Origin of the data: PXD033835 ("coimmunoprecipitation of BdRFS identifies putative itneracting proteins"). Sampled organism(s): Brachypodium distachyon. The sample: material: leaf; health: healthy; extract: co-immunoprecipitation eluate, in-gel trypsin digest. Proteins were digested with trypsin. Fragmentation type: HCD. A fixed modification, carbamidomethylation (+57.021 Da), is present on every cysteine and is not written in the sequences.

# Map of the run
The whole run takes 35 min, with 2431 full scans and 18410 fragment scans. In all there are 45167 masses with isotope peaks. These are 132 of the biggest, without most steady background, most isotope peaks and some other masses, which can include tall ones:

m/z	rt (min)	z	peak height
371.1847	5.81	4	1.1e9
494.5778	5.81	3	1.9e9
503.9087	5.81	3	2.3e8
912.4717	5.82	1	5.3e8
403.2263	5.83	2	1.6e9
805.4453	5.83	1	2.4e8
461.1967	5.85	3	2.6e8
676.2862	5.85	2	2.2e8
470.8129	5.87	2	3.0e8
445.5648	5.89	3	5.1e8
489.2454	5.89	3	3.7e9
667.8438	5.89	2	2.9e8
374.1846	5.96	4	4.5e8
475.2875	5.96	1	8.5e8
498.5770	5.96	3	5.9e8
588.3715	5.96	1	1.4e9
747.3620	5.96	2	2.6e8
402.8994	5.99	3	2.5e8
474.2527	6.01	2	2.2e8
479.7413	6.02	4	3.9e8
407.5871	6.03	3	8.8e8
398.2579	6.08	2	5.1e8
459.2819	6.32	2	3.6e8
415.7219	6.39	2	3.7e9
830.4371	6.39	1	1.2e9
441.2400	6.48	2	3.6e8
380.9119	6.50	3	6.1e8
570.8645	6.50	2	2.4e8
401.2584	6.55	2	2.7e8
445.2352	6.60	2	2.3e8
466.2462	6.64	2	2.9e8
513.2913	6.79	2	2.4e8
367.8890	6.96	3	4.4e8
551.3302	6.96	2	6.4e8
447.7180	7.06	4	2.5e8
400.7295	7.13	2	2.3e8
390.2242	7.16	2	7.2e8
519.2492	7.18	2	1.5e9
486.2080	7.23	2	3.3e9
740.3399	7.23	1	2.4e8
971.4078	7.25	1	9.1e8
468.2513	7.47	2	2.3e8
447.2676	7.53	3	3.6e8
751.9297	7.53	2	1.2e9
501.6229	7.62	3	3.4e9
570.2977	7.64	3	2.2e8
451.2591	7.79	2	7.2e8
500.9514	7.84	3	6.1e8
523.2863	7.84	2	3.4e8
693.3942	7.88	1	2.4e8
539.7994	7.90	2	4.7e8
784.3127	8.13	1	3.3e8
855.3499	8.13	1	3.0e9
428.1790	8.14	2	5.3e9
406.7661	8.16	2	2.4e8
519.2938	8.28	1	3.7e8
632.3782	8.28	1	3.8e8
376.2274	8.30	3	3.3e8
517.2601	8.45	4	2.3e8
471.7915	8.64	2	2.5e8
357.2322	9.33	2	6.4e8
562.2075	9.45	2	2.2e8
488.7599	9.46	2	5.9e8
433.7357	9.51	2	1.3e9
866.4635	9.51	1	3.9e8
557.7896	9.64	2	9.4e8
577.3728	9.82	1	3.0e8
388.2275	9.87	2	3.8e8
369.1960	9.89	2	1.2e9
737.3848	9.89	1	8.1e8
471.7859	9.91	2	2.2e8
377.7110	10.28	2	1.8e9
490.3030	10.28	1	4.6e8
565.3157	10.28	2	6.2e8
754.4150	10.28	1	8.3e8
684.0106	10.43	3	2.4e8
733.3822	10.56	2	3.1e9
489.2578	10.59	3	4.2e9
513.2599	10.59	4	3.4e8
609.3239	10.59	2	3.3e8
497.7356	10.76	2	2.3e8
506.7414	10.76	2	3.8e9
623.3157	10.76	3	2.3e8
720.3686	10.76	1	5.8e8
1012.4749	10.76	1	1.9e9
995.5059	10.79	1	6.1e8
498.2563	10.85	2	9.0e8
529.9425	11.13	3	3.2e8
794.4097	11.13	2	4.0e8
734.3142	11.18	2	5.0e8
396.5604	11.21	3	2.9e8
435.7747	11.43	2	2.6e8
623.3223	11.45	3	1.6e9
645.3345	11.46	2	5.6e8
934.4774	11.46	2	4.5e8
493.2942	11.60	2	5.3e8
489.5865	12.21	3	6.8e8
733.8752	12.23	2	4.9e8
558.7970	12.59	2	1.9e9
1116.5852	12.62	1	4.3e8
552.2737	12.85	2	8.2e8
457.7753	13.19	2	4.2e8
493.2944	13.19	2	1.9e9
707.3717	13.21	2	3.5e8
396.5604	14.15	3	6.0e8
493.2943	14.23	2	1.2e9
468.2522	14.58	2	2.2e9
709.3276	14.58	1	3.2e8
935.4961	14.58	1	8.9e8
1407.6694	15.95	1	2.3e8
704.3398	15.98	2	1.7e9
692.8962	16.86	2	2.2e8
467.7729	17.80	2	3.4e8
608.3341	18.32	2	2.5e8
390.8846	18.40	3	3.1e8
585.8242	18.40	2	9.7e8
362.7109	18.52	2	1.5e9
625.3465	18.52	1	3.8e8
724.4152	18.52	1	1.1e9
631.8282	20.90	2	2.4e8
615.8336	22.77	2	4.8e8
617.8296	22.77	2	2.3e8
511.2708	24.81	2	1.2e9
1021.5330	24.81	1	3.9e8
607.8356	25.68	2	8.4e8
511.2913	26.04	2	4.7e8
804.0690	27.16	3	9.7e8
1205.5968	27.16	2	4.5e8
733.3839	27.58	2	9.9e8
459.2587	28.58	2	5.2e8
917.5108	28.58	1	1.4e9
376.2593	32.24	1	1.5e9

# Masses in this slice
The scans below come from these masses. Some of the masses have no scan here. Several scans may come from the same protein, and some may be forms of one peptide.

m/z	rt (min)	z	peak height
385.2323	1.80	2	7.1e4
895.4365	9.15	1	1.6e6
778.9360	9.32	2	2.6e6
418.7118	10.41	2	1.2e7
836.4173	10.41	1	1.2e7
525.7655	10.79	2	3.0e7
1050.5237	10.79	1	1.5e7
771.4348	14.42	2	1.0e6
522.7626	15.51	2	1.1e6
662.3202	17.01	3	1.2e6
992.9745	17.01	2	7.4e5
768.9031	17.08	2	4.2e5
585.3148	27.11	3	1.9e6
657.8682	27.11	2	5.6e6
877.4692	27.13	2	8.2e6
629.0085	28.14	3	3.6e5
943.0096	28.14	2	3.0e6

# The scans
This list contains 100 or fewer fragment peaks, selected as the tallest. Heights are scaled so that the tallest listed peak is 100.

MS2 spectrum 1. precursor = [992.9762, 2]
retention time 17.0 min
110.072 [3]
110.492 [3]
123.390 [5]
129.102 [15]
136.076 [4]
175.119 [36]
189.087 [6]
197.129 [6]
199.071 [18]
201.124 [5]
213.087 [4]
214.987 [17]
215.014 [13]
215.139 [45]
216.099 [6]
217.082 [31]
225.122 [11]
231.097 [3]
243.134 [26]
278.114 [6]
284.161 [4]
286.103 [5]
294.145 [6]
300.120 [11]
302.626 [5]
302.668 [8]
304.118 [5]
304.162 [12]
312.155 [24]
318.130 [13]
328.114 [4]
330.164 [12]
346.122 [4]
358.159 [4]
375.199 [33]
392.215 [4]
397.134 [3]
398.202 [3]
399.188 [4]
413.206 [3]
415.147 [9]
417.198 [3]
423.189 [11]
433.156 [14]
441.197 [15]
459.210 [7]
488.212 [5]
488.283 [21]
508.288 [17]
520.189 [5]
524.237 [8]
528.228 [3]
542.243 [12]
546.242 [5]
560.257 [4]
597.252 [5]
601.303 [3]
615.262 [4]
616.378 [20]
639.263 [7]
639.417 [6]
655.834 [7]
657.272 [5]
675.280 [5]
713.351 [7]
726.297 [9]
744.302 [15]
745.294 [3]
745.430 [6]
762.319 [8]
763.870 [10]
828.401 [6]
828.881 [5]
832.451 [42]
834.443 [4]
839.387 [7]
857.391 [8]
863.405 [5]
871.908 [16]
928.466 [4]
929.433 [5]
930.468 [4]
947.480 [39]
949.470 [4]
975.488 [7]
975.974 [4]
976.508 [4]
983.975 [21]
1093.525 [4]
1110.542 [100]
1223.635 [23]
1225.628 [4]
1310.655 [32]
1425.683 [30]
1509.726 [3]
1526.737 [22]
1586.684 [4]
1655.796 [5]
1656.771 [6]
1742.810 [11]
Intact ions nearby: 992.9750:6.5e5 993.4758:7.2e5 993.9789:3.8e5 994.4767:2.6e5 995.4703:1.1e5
Match: ELSETDSIYDSEKLAER (confidence 0.99)
Marked peaks:
y1: 175.119
y2: 304.162
y3: 375.199
y4: 488.283
y5: 616.378
y6: 745.430
y7: 832.451
y8: 947.480
y9: 1110.542
y10: 1223.635
y11: 1310.655
y11++: 655.834
y12: 1425.683
y12++: 713.351
y13: 1526.737
y13++: 763.870
y14: 1655.796
y14++: 828.401
y15: 1742.810
y15++: 871.908
b2: 243.134
b3: 330.164
b4: 459.210
b5: 560.257
b6: 675.280
b7: 762.319
y9-NH3: 1093.525
y13-NH3: 1509.726
y15-NH3++: 863.405
b2-H2O: 225.122
b3-H2O: 312.155
b4-H2O: 441.197
b5-H2O: 542.243
b6-H2O: 657.272
b7-H2O: 744.302
b8-H2O: 857.391
a2: 215.139
p-H2O++: 983.975
SE-CO internal: 189.087
SE-H2O internal: 199.071
LS internal: 201.124
ET-H2O internal: 213.087
SE internal: 217.082
ET internal: 231.097
SET-H2O internal: 300.120
SET internal: 318.130
ETD-H2O internal: 328.114
ETD internal: 346.122
TDSI internal: 417.198
SETD internal: 433.156
imm(Y): 136.076

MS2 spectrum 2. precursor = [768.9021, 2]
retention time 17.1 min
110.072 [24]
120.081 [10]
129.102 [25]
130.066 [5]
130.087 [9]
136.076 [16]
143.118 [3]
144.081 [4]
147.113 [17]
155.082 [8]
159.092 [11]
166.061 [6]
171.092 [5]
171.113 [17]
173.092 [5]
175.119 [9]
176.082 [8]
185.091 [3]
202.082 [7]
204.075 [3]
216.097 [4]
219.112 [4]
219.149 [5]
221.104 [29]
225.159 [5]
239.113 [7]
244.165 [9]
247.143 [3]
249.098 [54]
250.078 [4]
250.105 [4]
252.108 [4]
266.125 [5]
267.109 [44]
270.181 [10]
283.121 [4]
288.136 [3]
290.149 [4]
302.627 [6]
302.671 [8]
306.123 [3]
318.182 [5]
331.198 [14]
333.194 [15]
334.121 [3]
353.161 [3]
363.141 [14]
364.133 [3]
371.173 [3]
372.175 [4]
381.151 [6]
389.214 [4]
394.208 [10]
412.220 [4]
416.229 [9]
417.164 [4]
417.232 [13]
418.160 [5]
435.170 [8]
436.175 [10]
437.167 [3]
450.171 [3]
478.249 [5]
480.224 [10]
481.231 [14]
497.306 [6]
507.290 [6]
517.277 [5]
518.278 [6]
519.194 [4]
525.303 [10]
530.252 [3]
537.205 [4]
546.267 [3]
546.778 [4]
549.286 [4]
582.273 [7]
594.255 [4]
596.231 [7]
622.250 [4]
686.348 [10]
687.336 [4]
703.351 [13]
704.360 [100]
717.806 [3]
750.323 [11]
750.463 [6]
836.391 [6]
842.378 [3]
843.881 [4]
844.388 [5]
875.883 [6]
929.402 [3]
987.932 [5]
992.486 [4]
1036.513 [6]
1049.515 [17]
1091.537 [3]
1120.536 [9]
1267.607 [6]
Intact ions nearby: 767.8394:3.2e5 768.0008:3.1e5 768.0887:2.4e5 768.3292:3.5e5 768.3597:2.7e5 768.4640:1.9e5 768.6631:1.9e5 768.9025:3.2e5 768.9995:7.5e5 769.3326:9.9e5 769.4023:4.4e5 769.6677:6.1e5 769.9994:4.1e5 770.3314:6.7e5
Match: VAVFAGGVDTAATETK (confidence 0.99)
Marked peaks:
y1: 147.113
y4: 478.249
y5: 549.286
y8: 836.391
y10: 992.486
y11: 1049.515
y12: 1120.536
y13: 1267.607
b2: 171.113
b3: 270.181
y1-H2O: 129.102
y1-NH3: 130.087
y7-H2O: 703.351
y7-NH3: 704.360
a2: 143.118
AVF internal: 318.182
AVFA internal: 389.214
imm(F): 120.081

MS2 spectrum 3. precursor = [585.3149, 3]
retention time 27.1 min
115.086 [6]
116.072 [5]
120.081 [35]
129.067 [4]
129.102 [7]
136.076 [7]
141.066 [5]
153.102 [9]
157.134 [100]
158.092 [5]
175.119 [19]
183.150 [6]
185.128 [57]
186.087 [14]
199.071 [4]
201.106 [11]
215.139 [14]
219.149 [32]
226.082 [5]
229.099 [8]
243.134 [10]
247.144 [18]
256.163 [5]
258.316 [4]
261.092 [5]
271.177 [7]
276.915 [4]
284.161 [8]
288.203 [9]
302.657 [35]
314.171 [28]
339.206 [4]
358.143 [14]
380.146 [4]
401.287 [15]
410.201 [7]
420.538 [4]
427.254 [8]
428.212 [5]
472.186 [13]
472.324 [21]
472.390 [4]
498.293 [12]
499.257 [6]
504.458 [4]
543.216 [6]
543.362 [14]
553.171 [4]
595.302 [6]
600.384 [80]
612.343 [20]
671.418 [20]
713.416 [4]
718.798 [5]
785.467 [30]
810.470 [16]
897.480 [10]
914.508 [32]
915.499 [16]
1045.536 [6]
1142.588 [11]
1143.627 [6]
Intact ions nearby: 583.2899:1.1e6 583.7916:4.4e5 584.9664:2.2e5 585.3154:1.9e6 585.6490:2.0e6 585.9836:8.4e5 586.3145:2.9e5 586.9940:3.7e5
Match: AIELANPMENAGAALIR (confidence 0.99)
Marked peaks:
y1: 175.119
y2: 288.203
y3: 401.287
y4: 472.324
y5: 543.362
y6: 600.384
y7: 671.418
y8: 785.467
y9: 914.508
y10: 1045.536
y11: 1142.588
b2: 185.128
b3: 314.171
b4: 427.254
b5: 498.293
y1-NH3: 158.092
y2-NH3: 271.177
y9-NH3: 897.480
b6-NH3: 595.302
a2: 157.134
AG internal: 129.067
AN internal: 186.087
PM-CO internal: 201.106
IE-CO internal: 215.139
PM internal: 229.099
IE internal: 243.134
ME internal: 261.092
PME internal: 358.143
ELAN internal: 428.212
NPME internal: 472.186

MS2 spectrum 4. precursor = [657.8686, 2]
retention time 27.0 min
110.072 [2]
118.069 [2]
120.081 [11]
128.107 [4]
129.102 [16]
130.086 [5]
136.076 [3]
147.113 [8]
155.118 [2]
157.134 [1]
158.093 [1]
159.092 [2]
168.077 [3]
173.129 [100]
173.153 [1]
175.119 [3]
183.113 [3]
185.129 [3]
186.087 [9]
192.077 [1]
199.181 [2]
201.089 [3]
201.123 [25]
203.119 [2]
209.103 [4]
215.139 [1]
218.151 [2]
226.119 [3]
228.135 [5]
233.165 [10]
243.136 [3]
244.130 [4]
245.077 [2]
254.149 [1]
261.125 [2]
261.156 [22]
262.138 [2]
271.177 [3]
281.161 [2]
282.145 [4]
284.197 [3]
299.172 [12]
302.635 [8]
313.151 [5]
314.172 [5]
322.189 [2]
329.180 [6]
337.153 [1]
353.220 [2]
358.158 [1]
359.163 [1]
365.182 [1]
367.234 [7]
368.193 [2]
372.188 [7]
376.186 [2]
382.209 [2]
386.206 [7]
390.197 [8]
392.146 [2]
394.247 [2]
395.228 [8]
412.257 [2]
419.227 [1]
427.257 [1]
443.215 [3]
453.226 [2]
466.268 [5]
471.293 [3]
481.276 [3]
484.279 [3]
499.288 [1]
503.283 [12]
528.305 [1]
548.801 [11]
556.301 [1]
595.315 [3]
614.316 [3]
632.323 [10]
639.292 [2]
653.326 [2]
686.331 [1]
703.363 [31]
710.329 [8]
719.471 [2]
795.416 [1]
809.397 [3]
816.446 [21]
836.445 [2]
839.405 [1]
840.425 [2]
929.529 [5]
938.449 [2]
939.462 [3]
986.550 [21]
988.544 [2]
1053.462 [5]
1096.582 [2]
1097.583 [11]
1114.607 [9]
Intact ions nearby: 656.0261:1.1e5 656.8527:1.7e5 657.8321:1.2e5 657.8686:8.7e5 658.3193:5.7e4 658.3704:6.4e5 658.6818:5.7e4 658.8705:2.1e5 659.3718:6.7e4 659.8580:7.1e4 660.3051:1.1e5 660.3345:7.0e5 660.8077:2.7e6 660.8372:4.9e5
Match: TVQGLIAELENK (confidence 0.99)
Marked peaks:
y1: 147.113
y2: 261.156
y3: 390.197
y4: 503.283
y5: 632.323
y6: 703.363
y7: 816.446
y8: 929.529
y9: 986.550
y10: 1114.607
b2: 201.123
b3: 329.180
b4: 386.206
b5: 499.288
y1-H2O: 129.102
y1-NH3: 130.086
y2-NH3: 244.130
y3-H2O: 372.188
y5-H2O: 614.316
y6-NH3: 686.331
y10-NH3: 1097.583
y10-H2O++: 548.801
b2-H2O: 183.113
b4-H2O: 368.193
b5-H2O: 481.276
b8-NH3: 795.416
a2: 173.129
a5: 471.293
IA-CO internal: 157.134
QG-CO internal: 158.093
IA internal: 185.129
QG internal: 186.087
AE internal: 201.089
EL-CO internal: 215.139
VQ internal: 228.135
EL internal: 243.136
GLI internal: 284.197
QGL internal: 299.172
IAE internal: 314.172
QGLI internal: 412.257
LIAE internal: 427.257
AELE internal: 443.215

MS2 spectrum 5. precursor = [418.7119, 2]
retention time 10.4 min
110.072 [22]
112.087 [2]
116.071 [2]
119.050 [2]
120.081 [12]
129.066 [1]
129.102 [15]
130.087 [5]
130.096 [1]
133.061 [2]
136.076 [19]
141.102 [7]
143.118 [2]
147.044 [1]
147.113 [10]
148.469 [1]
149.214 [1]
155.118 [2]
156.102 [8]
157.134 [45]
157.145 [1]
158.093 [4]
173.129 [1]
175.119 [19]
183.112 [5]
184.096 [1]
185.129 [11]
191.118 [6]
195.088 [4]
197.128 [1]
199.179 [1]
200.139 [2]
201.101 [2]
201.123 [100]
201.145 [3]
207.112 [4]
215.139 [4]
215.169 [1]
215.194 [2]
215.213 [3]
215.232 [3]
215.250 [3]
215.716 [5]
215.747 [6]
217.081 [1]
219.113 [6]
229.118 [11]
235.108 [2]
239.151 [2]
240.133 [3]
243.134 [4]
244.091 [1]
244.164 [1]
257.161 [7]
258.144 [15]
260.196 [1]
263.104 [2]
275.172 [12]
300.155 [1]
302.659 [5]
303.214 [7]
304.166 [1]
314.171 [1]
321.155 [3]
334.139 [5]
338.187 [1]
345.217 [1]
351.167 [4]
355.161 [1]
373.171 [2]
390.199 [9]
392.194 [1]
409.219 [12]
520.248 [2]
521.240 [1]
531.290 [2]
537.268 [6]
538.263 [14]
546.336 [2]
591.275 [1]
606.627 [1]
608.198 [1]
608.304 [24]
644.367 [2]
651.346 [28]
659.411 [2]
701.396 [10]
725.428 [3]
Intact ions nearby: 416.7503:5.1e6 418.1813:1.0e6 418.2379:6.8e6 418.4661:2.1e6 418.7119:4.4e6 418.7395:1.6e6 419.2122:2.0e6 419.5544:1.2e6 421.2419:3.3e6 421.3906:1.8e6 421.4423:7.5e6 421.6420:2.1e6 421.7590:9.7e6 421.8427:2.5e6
Match: DIAFDQK (confidence 0.99)
Marked peaks:
y1: 147.113
y2: 275.172
y3: 390.199
y4: 537.268
y5: 608.304
b2: 229.118
b3: 300.155
y1-H2O: 129.102
y1-NH3: 130.087
y2-H2O: 257.161
y2-NH3: 258.144
y3-NH3: 373.171
y5-NH3: 591.275
a2: 201.123
AFD internal: 334.139
imm(F): 120.081

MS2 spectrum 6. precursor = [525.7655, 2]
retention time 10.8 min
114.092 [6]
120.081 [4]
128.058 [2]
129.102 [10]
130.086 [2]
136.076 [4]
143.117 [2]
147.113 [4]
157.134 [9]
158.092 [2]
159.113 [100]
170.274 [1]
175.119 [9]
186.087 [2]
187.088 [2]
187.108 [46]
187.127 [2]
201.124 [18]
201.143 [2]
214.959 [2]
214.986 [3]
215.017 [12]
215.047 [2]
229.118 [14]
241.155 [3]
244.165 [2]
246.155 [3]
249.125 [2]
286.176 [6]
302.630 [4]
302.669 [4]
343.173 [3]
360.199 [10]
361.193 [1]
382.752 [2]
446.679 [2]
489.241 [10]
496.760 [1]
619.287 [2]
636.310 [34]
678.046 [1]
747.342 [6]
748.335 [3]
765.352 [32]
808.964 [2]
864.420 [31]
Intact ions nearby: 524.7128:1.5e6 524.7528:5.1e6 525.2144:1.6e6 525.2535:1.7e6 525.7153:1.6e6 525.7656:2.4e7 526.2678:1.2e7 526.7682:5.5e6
Match: SVVEFENAR (confidence 0.99)
Marked peaks:
y1: 175.119
y2: 246.155
y3: 360.199
y4: 489.241
y5: 636.310
y6: 765.352
y7: 864.420
b2: 187.108
b3: 286.176
y1-NH3: 158.092
y3-NH3: 343.173
y5-NH3: 619.287
y6-H2O: 747.342
a2: 159.113
NA internal: 186.087
VE-CO internal: 201.124
VE internal: 229.118
imm(F): 120.081

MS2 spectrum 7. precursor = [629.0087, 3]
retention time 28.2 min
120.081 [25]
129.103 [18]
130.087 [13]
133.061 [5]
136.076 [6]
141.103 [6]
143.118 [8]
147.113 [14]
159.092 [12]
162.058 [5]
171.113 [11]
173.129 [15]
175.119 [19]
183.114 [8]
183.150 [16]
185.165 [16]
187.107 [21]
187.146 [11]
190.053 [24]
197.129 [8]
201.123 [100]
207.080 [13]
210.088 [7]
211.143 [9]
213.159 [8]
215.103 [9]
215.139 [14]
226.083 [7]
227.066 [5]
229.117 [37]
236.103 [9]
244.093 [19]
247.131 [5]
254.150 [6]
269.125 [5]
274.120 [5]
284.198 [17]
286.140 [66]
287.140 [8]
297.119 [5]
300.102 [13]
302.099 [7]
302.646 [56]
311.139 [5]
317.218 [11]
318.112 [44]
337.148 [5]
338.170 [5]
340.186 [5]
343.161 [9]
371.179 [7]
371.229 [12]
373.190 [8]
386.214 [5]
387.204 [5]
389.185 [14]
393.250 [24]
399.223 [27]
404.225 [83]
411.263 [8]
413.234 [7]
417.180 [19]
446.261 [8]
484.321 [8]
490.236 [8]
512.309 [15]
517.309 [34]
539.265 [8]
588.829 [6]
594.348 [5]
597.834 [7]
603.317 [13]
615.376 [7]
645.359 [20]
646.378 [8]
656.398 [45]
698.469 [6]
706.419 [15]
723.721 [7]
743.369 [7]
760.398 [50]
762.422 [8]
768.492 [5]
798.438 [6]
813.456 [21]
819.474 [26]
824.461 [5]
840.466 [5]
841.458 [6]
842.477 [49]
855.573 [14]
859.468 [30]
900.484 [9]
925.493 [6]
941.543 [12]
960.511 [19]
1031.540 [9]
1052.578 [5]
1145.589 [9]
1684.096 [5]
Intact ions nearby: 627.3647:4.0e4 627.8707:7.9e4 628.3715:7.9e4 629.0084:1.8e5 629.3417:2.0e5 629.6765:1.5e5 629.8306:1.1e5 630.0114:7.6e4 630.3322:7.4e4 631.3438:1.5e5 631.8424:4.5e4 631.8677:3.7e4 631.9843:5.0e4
Match: DLGLLVENATVDQLGTAR (confidence 0.99)
Marked peaks:
y1: 175.119
y4: 404.225
y5: 517.309
y6: 645.359
y7: 760.398
y8: 859.468
y9: 960.511
y10: 1031.540
y11: 1145.589
b2: 229.117
b3: 286.140
b4: 399.223
b5: 512.309
b9: 925.493
y4-H2O: 386.214
y4-NH3: 387.204
y7-NH3: 743.369
y8-H2O: 841.458
a2: 201.123
a4: 371.229
LGL internal: 284.198
VEN internal: 343.161

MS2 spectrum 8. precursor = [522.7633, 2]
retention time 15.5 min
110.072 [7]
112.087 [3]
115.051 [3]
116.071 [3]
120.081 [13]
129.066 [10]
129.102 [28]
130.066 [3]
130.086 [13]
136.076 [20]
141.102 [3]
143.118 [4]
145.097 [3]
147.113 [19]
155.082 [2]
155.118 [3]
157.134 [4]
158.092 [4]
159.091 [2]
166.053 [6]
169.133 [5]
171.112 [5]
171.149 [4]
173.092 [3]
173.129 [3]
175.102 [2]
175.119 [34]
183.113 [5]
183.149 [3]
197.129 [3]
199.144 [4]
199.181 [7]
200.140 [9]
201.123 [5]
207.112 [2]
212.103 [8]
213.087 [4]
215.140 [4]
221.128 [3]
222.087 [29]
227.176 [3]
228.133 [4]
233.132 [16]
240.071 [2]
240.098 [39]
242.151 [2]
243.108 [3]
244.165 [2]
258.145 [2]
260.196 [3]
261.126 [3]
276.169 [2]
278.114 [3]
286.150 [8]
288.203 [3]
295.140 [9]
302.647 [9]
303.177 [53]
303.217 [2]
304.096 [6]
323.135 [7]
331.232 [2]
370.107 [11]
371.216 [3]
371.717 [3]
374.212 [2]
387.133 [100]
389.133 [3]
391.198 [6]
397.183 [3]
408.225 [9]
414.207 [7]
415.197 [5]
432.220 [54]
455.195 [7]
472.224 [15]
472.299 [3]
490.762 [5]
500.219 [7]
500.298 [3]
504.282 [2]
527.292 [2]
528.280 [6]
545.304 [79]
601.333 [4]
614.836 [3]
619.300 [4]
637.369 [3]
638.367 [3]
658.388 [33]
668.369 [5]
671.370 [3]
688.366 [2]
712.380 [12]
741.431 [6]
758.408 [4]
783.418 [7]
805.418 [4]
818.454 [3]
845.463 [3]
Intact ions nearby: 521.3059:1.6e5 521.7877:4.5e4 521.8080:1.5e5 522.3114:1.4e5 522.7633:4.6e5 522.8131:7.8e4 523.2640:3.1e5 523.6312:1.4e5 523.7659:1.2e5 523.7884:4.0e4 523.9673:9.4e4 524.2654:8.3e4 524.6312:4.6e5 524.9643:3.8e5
Match: (pyro)-QQM(ox)ILEQR (confidence 0.99)
Marked peaks:
y1: 175.119
y2: 303.177
y3: 432.220
y4: 545.304
y5: 658.388
y6: 805.418
b2: 240.098
b3: 387.133
b4: 500.219
y1-NH3: 158.092
y2-NH3: 286.150
y3-H2O: 414.207
y3-NH3: 415.197
y4-H2O: 527.292
y4-NH3: 528.280
y6-CH4SO: 741.431
b2-H2O: 222.087
b3-CH4SO: 323.135
b3-NH3: 370.107
a2: 212.103
a4: 472.224
p-CH4SO++: 490.762
IL-CO internal: 199.181
IL internal: 227.176
M(ox)I-CO internal: 233.132
M(ox)I internal: 261.126
M(ox)IL internal: 374.212
imm(R-NH3): 112.087

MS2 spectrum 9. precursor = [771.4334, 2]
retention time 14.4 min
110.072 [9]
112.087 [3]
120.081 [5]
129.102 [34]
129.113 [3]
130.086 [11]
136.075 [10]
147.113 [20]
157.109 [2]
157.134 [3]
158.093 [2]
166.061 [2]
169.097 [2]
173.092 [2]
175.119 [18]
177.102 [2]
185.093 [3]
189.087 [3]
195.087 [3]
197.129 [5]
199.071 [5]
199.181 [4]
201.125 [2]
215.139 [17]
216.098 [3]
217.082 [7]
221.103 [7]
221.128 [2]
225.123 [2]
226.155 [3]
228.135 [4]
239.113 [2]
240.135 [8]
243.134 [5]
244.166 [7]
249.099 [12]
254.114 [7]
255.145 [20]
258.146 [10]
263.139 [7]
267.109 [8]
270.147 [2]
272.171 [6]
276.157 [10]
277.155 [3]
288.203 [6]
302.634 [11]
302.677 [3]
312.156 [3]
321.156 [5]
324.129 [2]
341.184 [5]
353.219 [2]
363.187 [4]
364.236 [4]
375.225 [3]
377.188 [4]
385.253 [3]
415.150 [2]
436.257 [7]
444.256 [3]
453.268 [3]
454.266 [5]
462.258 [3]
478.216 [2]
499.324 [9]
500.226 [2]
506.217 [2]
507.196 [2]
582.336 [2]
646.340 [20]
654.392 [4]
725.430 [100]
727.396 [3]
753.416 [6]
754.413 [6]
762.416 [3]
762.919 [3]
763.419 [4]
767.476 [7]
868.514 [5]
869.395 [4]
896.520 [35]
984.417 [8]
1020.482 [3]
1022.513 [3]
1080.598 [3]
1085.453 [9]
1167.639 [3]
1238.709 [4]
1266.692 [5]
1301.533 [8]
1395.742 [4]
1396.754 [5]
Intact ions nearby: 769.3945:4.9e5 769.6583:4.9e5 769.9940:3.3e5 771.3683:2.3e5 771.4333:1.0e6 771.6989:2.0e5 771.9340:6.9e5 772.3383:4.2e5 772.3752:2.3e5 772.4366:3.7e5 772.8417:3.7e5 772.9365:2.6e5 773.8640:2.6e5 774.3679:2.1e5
Match: RVTSPLLEPSSVEK (confidence 0.99)
Marked peaks:
y1: 147.113
y2: 276.157
y3: 375.225
y4: 462.258
y6: 646.340
b4: 444.256
b6: 654.392
b7: 767.476
b8: 896.520
b10: 1080.598
b11: 1167.639
b12: 1266.692
b13: 1395.742
y1-H2O: 129.102
y1-NH3: 130.086
y2-H2O: 258.146
a1: 129.113
a12: 1238.709
p-H2O++: 762.416
p-NH3++: 762.919
PLLE internal: 453.268
imm(R-NH3): 112.087
p-NH3++ 13C: 763.419
b13 13C: 1396.754

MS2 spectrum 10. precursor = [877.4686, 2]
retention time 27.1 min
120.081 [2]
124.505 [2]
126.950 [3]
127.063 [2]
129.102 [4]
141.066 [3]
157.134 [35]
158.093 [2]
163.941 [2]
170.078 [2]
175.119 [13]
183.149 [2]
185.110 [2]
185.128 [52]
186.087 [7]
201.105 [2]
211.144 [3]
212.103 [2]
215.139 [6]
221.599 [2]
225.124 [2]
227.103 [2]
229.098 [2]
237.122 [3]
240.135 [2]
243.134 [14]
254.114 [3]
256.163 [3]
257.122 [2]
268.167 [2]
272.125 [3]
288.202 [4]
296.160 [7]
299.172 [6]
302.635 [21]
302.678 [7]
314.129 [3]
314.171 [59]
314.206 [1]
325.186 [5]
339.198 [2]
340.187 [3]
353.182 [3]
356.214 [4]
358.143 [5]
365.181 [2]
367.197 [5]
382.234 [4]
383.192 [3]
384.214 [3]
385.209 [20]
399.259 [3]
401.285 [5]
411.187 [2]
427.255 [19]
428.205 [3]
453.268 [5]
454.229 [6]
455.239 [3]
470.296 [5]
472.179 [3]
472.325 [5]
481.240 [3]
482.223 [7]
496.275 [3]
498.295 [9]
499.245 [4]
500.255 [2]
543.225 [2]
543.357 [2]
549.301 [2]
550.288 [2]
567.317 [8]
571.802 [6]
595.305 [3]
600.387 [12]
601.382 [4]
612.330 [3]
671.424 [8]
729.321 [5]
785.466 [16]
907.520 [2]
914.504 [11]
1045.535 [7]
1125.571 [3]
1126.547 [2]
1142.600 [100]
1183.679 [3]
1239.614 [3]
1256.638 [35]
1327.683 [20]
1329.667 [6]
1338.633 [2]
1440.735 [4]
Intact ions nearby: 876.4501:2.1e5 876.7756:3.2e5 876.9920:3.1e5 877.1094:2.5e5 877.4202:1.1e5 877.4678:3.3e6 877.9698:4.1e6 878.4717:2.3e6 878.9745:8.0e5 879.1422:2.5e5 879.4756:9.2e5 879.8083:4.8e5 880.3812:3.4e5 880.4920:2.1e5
Same neutral mass as scan 3, in a different charge state and at about the same time. Shared peaks include scan 3's y4, y5, y6, y7, y8, y9, y10 and y11.
Match: AIELANPMENAGAALIR (confidence 0.99)
Marked peaks:
y1: 175.119
y2: 288.202
y3: 401.285
y4: 472.325
y5: 543.357
y6: 600.387
y7: 671.424
y8: 785.466
y9: 914.504
y10: 1045.535
y11: 1142.600
y11++: 571.802
y12: 1256.638
y13: 1327.683
y14: 1440.735
b2: 185.128
b3: 314.171
b4: 427.255
b5: 498.295
b6: 612.330
y1-NH3: 158.093
y11-NH3: 1125.571
y12-NH3: 1239.614
b3-H2O: 296.160
b6-NH3: 595.305
a2: 157.134
a4: 399.259
a5: 470.296
AN internal: 186.087
PM-CO internal: 201.105
NP internal: 212.103
IE-CO internal: 215.139
IE-H2O internal: 225.124
PM internal: 229.098
IE internal: 243.134
AAL internal: 256.163
LAN internal: 299.172
PME internal: 358.143
PMENA internal: 543.225

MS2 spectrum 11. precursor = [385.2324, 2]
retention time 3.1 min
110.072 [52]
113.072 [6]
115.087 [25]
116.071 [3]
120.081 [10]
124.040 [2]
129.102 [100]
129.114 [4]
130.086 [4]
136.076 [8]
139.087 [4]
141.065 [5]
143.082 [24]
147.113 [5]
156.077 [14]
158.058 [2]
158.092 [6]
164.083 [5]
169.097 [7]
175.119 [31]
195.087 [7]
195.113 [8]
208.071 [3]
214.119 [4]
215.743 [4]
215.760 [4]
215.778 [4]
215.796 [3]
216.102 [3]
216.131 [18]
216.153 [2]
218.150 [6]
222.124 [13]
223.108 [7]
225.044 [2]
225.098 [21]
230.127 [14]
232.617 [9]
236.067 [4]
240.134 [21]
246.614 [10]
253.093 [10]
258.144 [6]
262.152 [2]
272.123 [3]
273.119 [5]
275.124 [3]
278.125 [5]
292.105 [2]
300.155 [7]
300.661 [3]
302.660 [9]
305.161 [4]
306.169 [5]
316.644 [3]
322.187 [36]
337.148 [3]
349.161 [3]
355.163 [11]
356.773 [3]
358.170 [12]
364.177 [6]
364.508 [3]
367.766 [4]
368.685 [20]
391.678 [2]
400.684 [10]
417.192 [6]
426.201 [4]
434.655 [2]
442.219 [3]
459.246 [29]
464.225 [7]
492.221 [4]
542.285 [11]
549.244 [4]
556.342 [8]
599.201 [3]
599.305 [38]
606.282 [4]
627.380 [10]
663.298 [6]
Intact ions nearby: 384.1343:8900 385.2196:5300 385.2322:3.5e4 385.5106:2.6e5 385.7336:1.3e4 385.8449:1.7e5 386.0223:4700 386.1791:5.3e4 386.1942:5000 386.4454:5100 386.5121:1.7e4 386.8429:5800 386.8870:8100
Match: unassigned

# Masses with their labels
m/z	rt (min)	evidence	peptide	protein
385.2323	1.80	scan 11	not assigned	-
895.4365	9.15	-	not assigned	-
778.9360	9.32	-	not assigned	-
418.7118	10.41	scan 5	DIAFDQK	RuBisCO large subunit-binding protein subunit alpha, chloroplastic (I1IW31)
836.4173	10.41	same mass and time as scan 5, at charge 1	DIAFDQK	RuBisCO large subunit-binding protein subunit alpha, chloroplastic (I1IW31)
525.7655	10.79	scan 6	SVVEFENAR	RuBisCO large subunit-binding protein subunit alpha, chloroplastic (I1IW31)
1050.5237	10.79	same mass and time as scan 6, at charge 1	SVVEFENAR	RuBisCO large subunit-binding protein subunit alpha, chloroplastic (I1IW31)
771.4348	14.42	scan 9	RVTSPLLEPSSVEK	Proteasome subunit alpha type (I1IKE1)
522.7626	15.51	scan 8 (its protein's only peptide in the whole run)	(pyro)-QQM(ox)ILEQR	50S ribosomal protein 5, chloroplastic (I1HEJ8) (rests on one peptide)
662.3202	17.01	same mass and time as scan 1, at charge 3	ELSETDSIYDSEKLAER	RuBisCO large subunit-binding protein subunit alpha, chloroplastic (I1IW31)
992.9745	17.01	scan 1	ELSETDSIYDSEKLAER	RuBisCO large subunit-binding protein subunit alpha, chloroplastic (I1IW31)
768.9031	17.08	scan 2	VAVFAGGVDTAATETK	CCT-theta (I1IKX0)
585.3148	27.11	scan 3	AIELANPMENAGAALIR	RuBisCO large subunit-binding protein subunit alpha, chloroplastic (I1IW31)
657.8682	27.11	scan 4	TVQGLIAELENK	RuBisCO large subunit-binding protein subunit alpha, chloroplastic (I1IW31)
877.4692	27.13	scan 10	AIELANPMENAGAALIR	RuBisCO large subunit-binding protein subunit alpha, chloroplastic (I1IW31)
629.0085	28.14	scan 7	DLGLLVENATVDQLGTAR	RuBisCO large subunit-binding protein subunit alpha, chloroplastic (I1IW31)
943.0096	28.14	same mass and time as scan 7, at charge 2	DLGLLVENATVDQLGTAR	RuBisCO large subunit-binding protein subunit alpha, chloroplastic (I1IW31)

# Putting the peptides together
- Scans 1, 3, 4, 5, 6, 7 and 10: 6 peptides of RuBisCO large subunit-binding protein subunit alpha, chloroplastic (LOC100846575, I1IW31). These scans cover residues 41-47, 94-110, 158-169, 246-254, 339-356 and 387-403 of its 578 residues.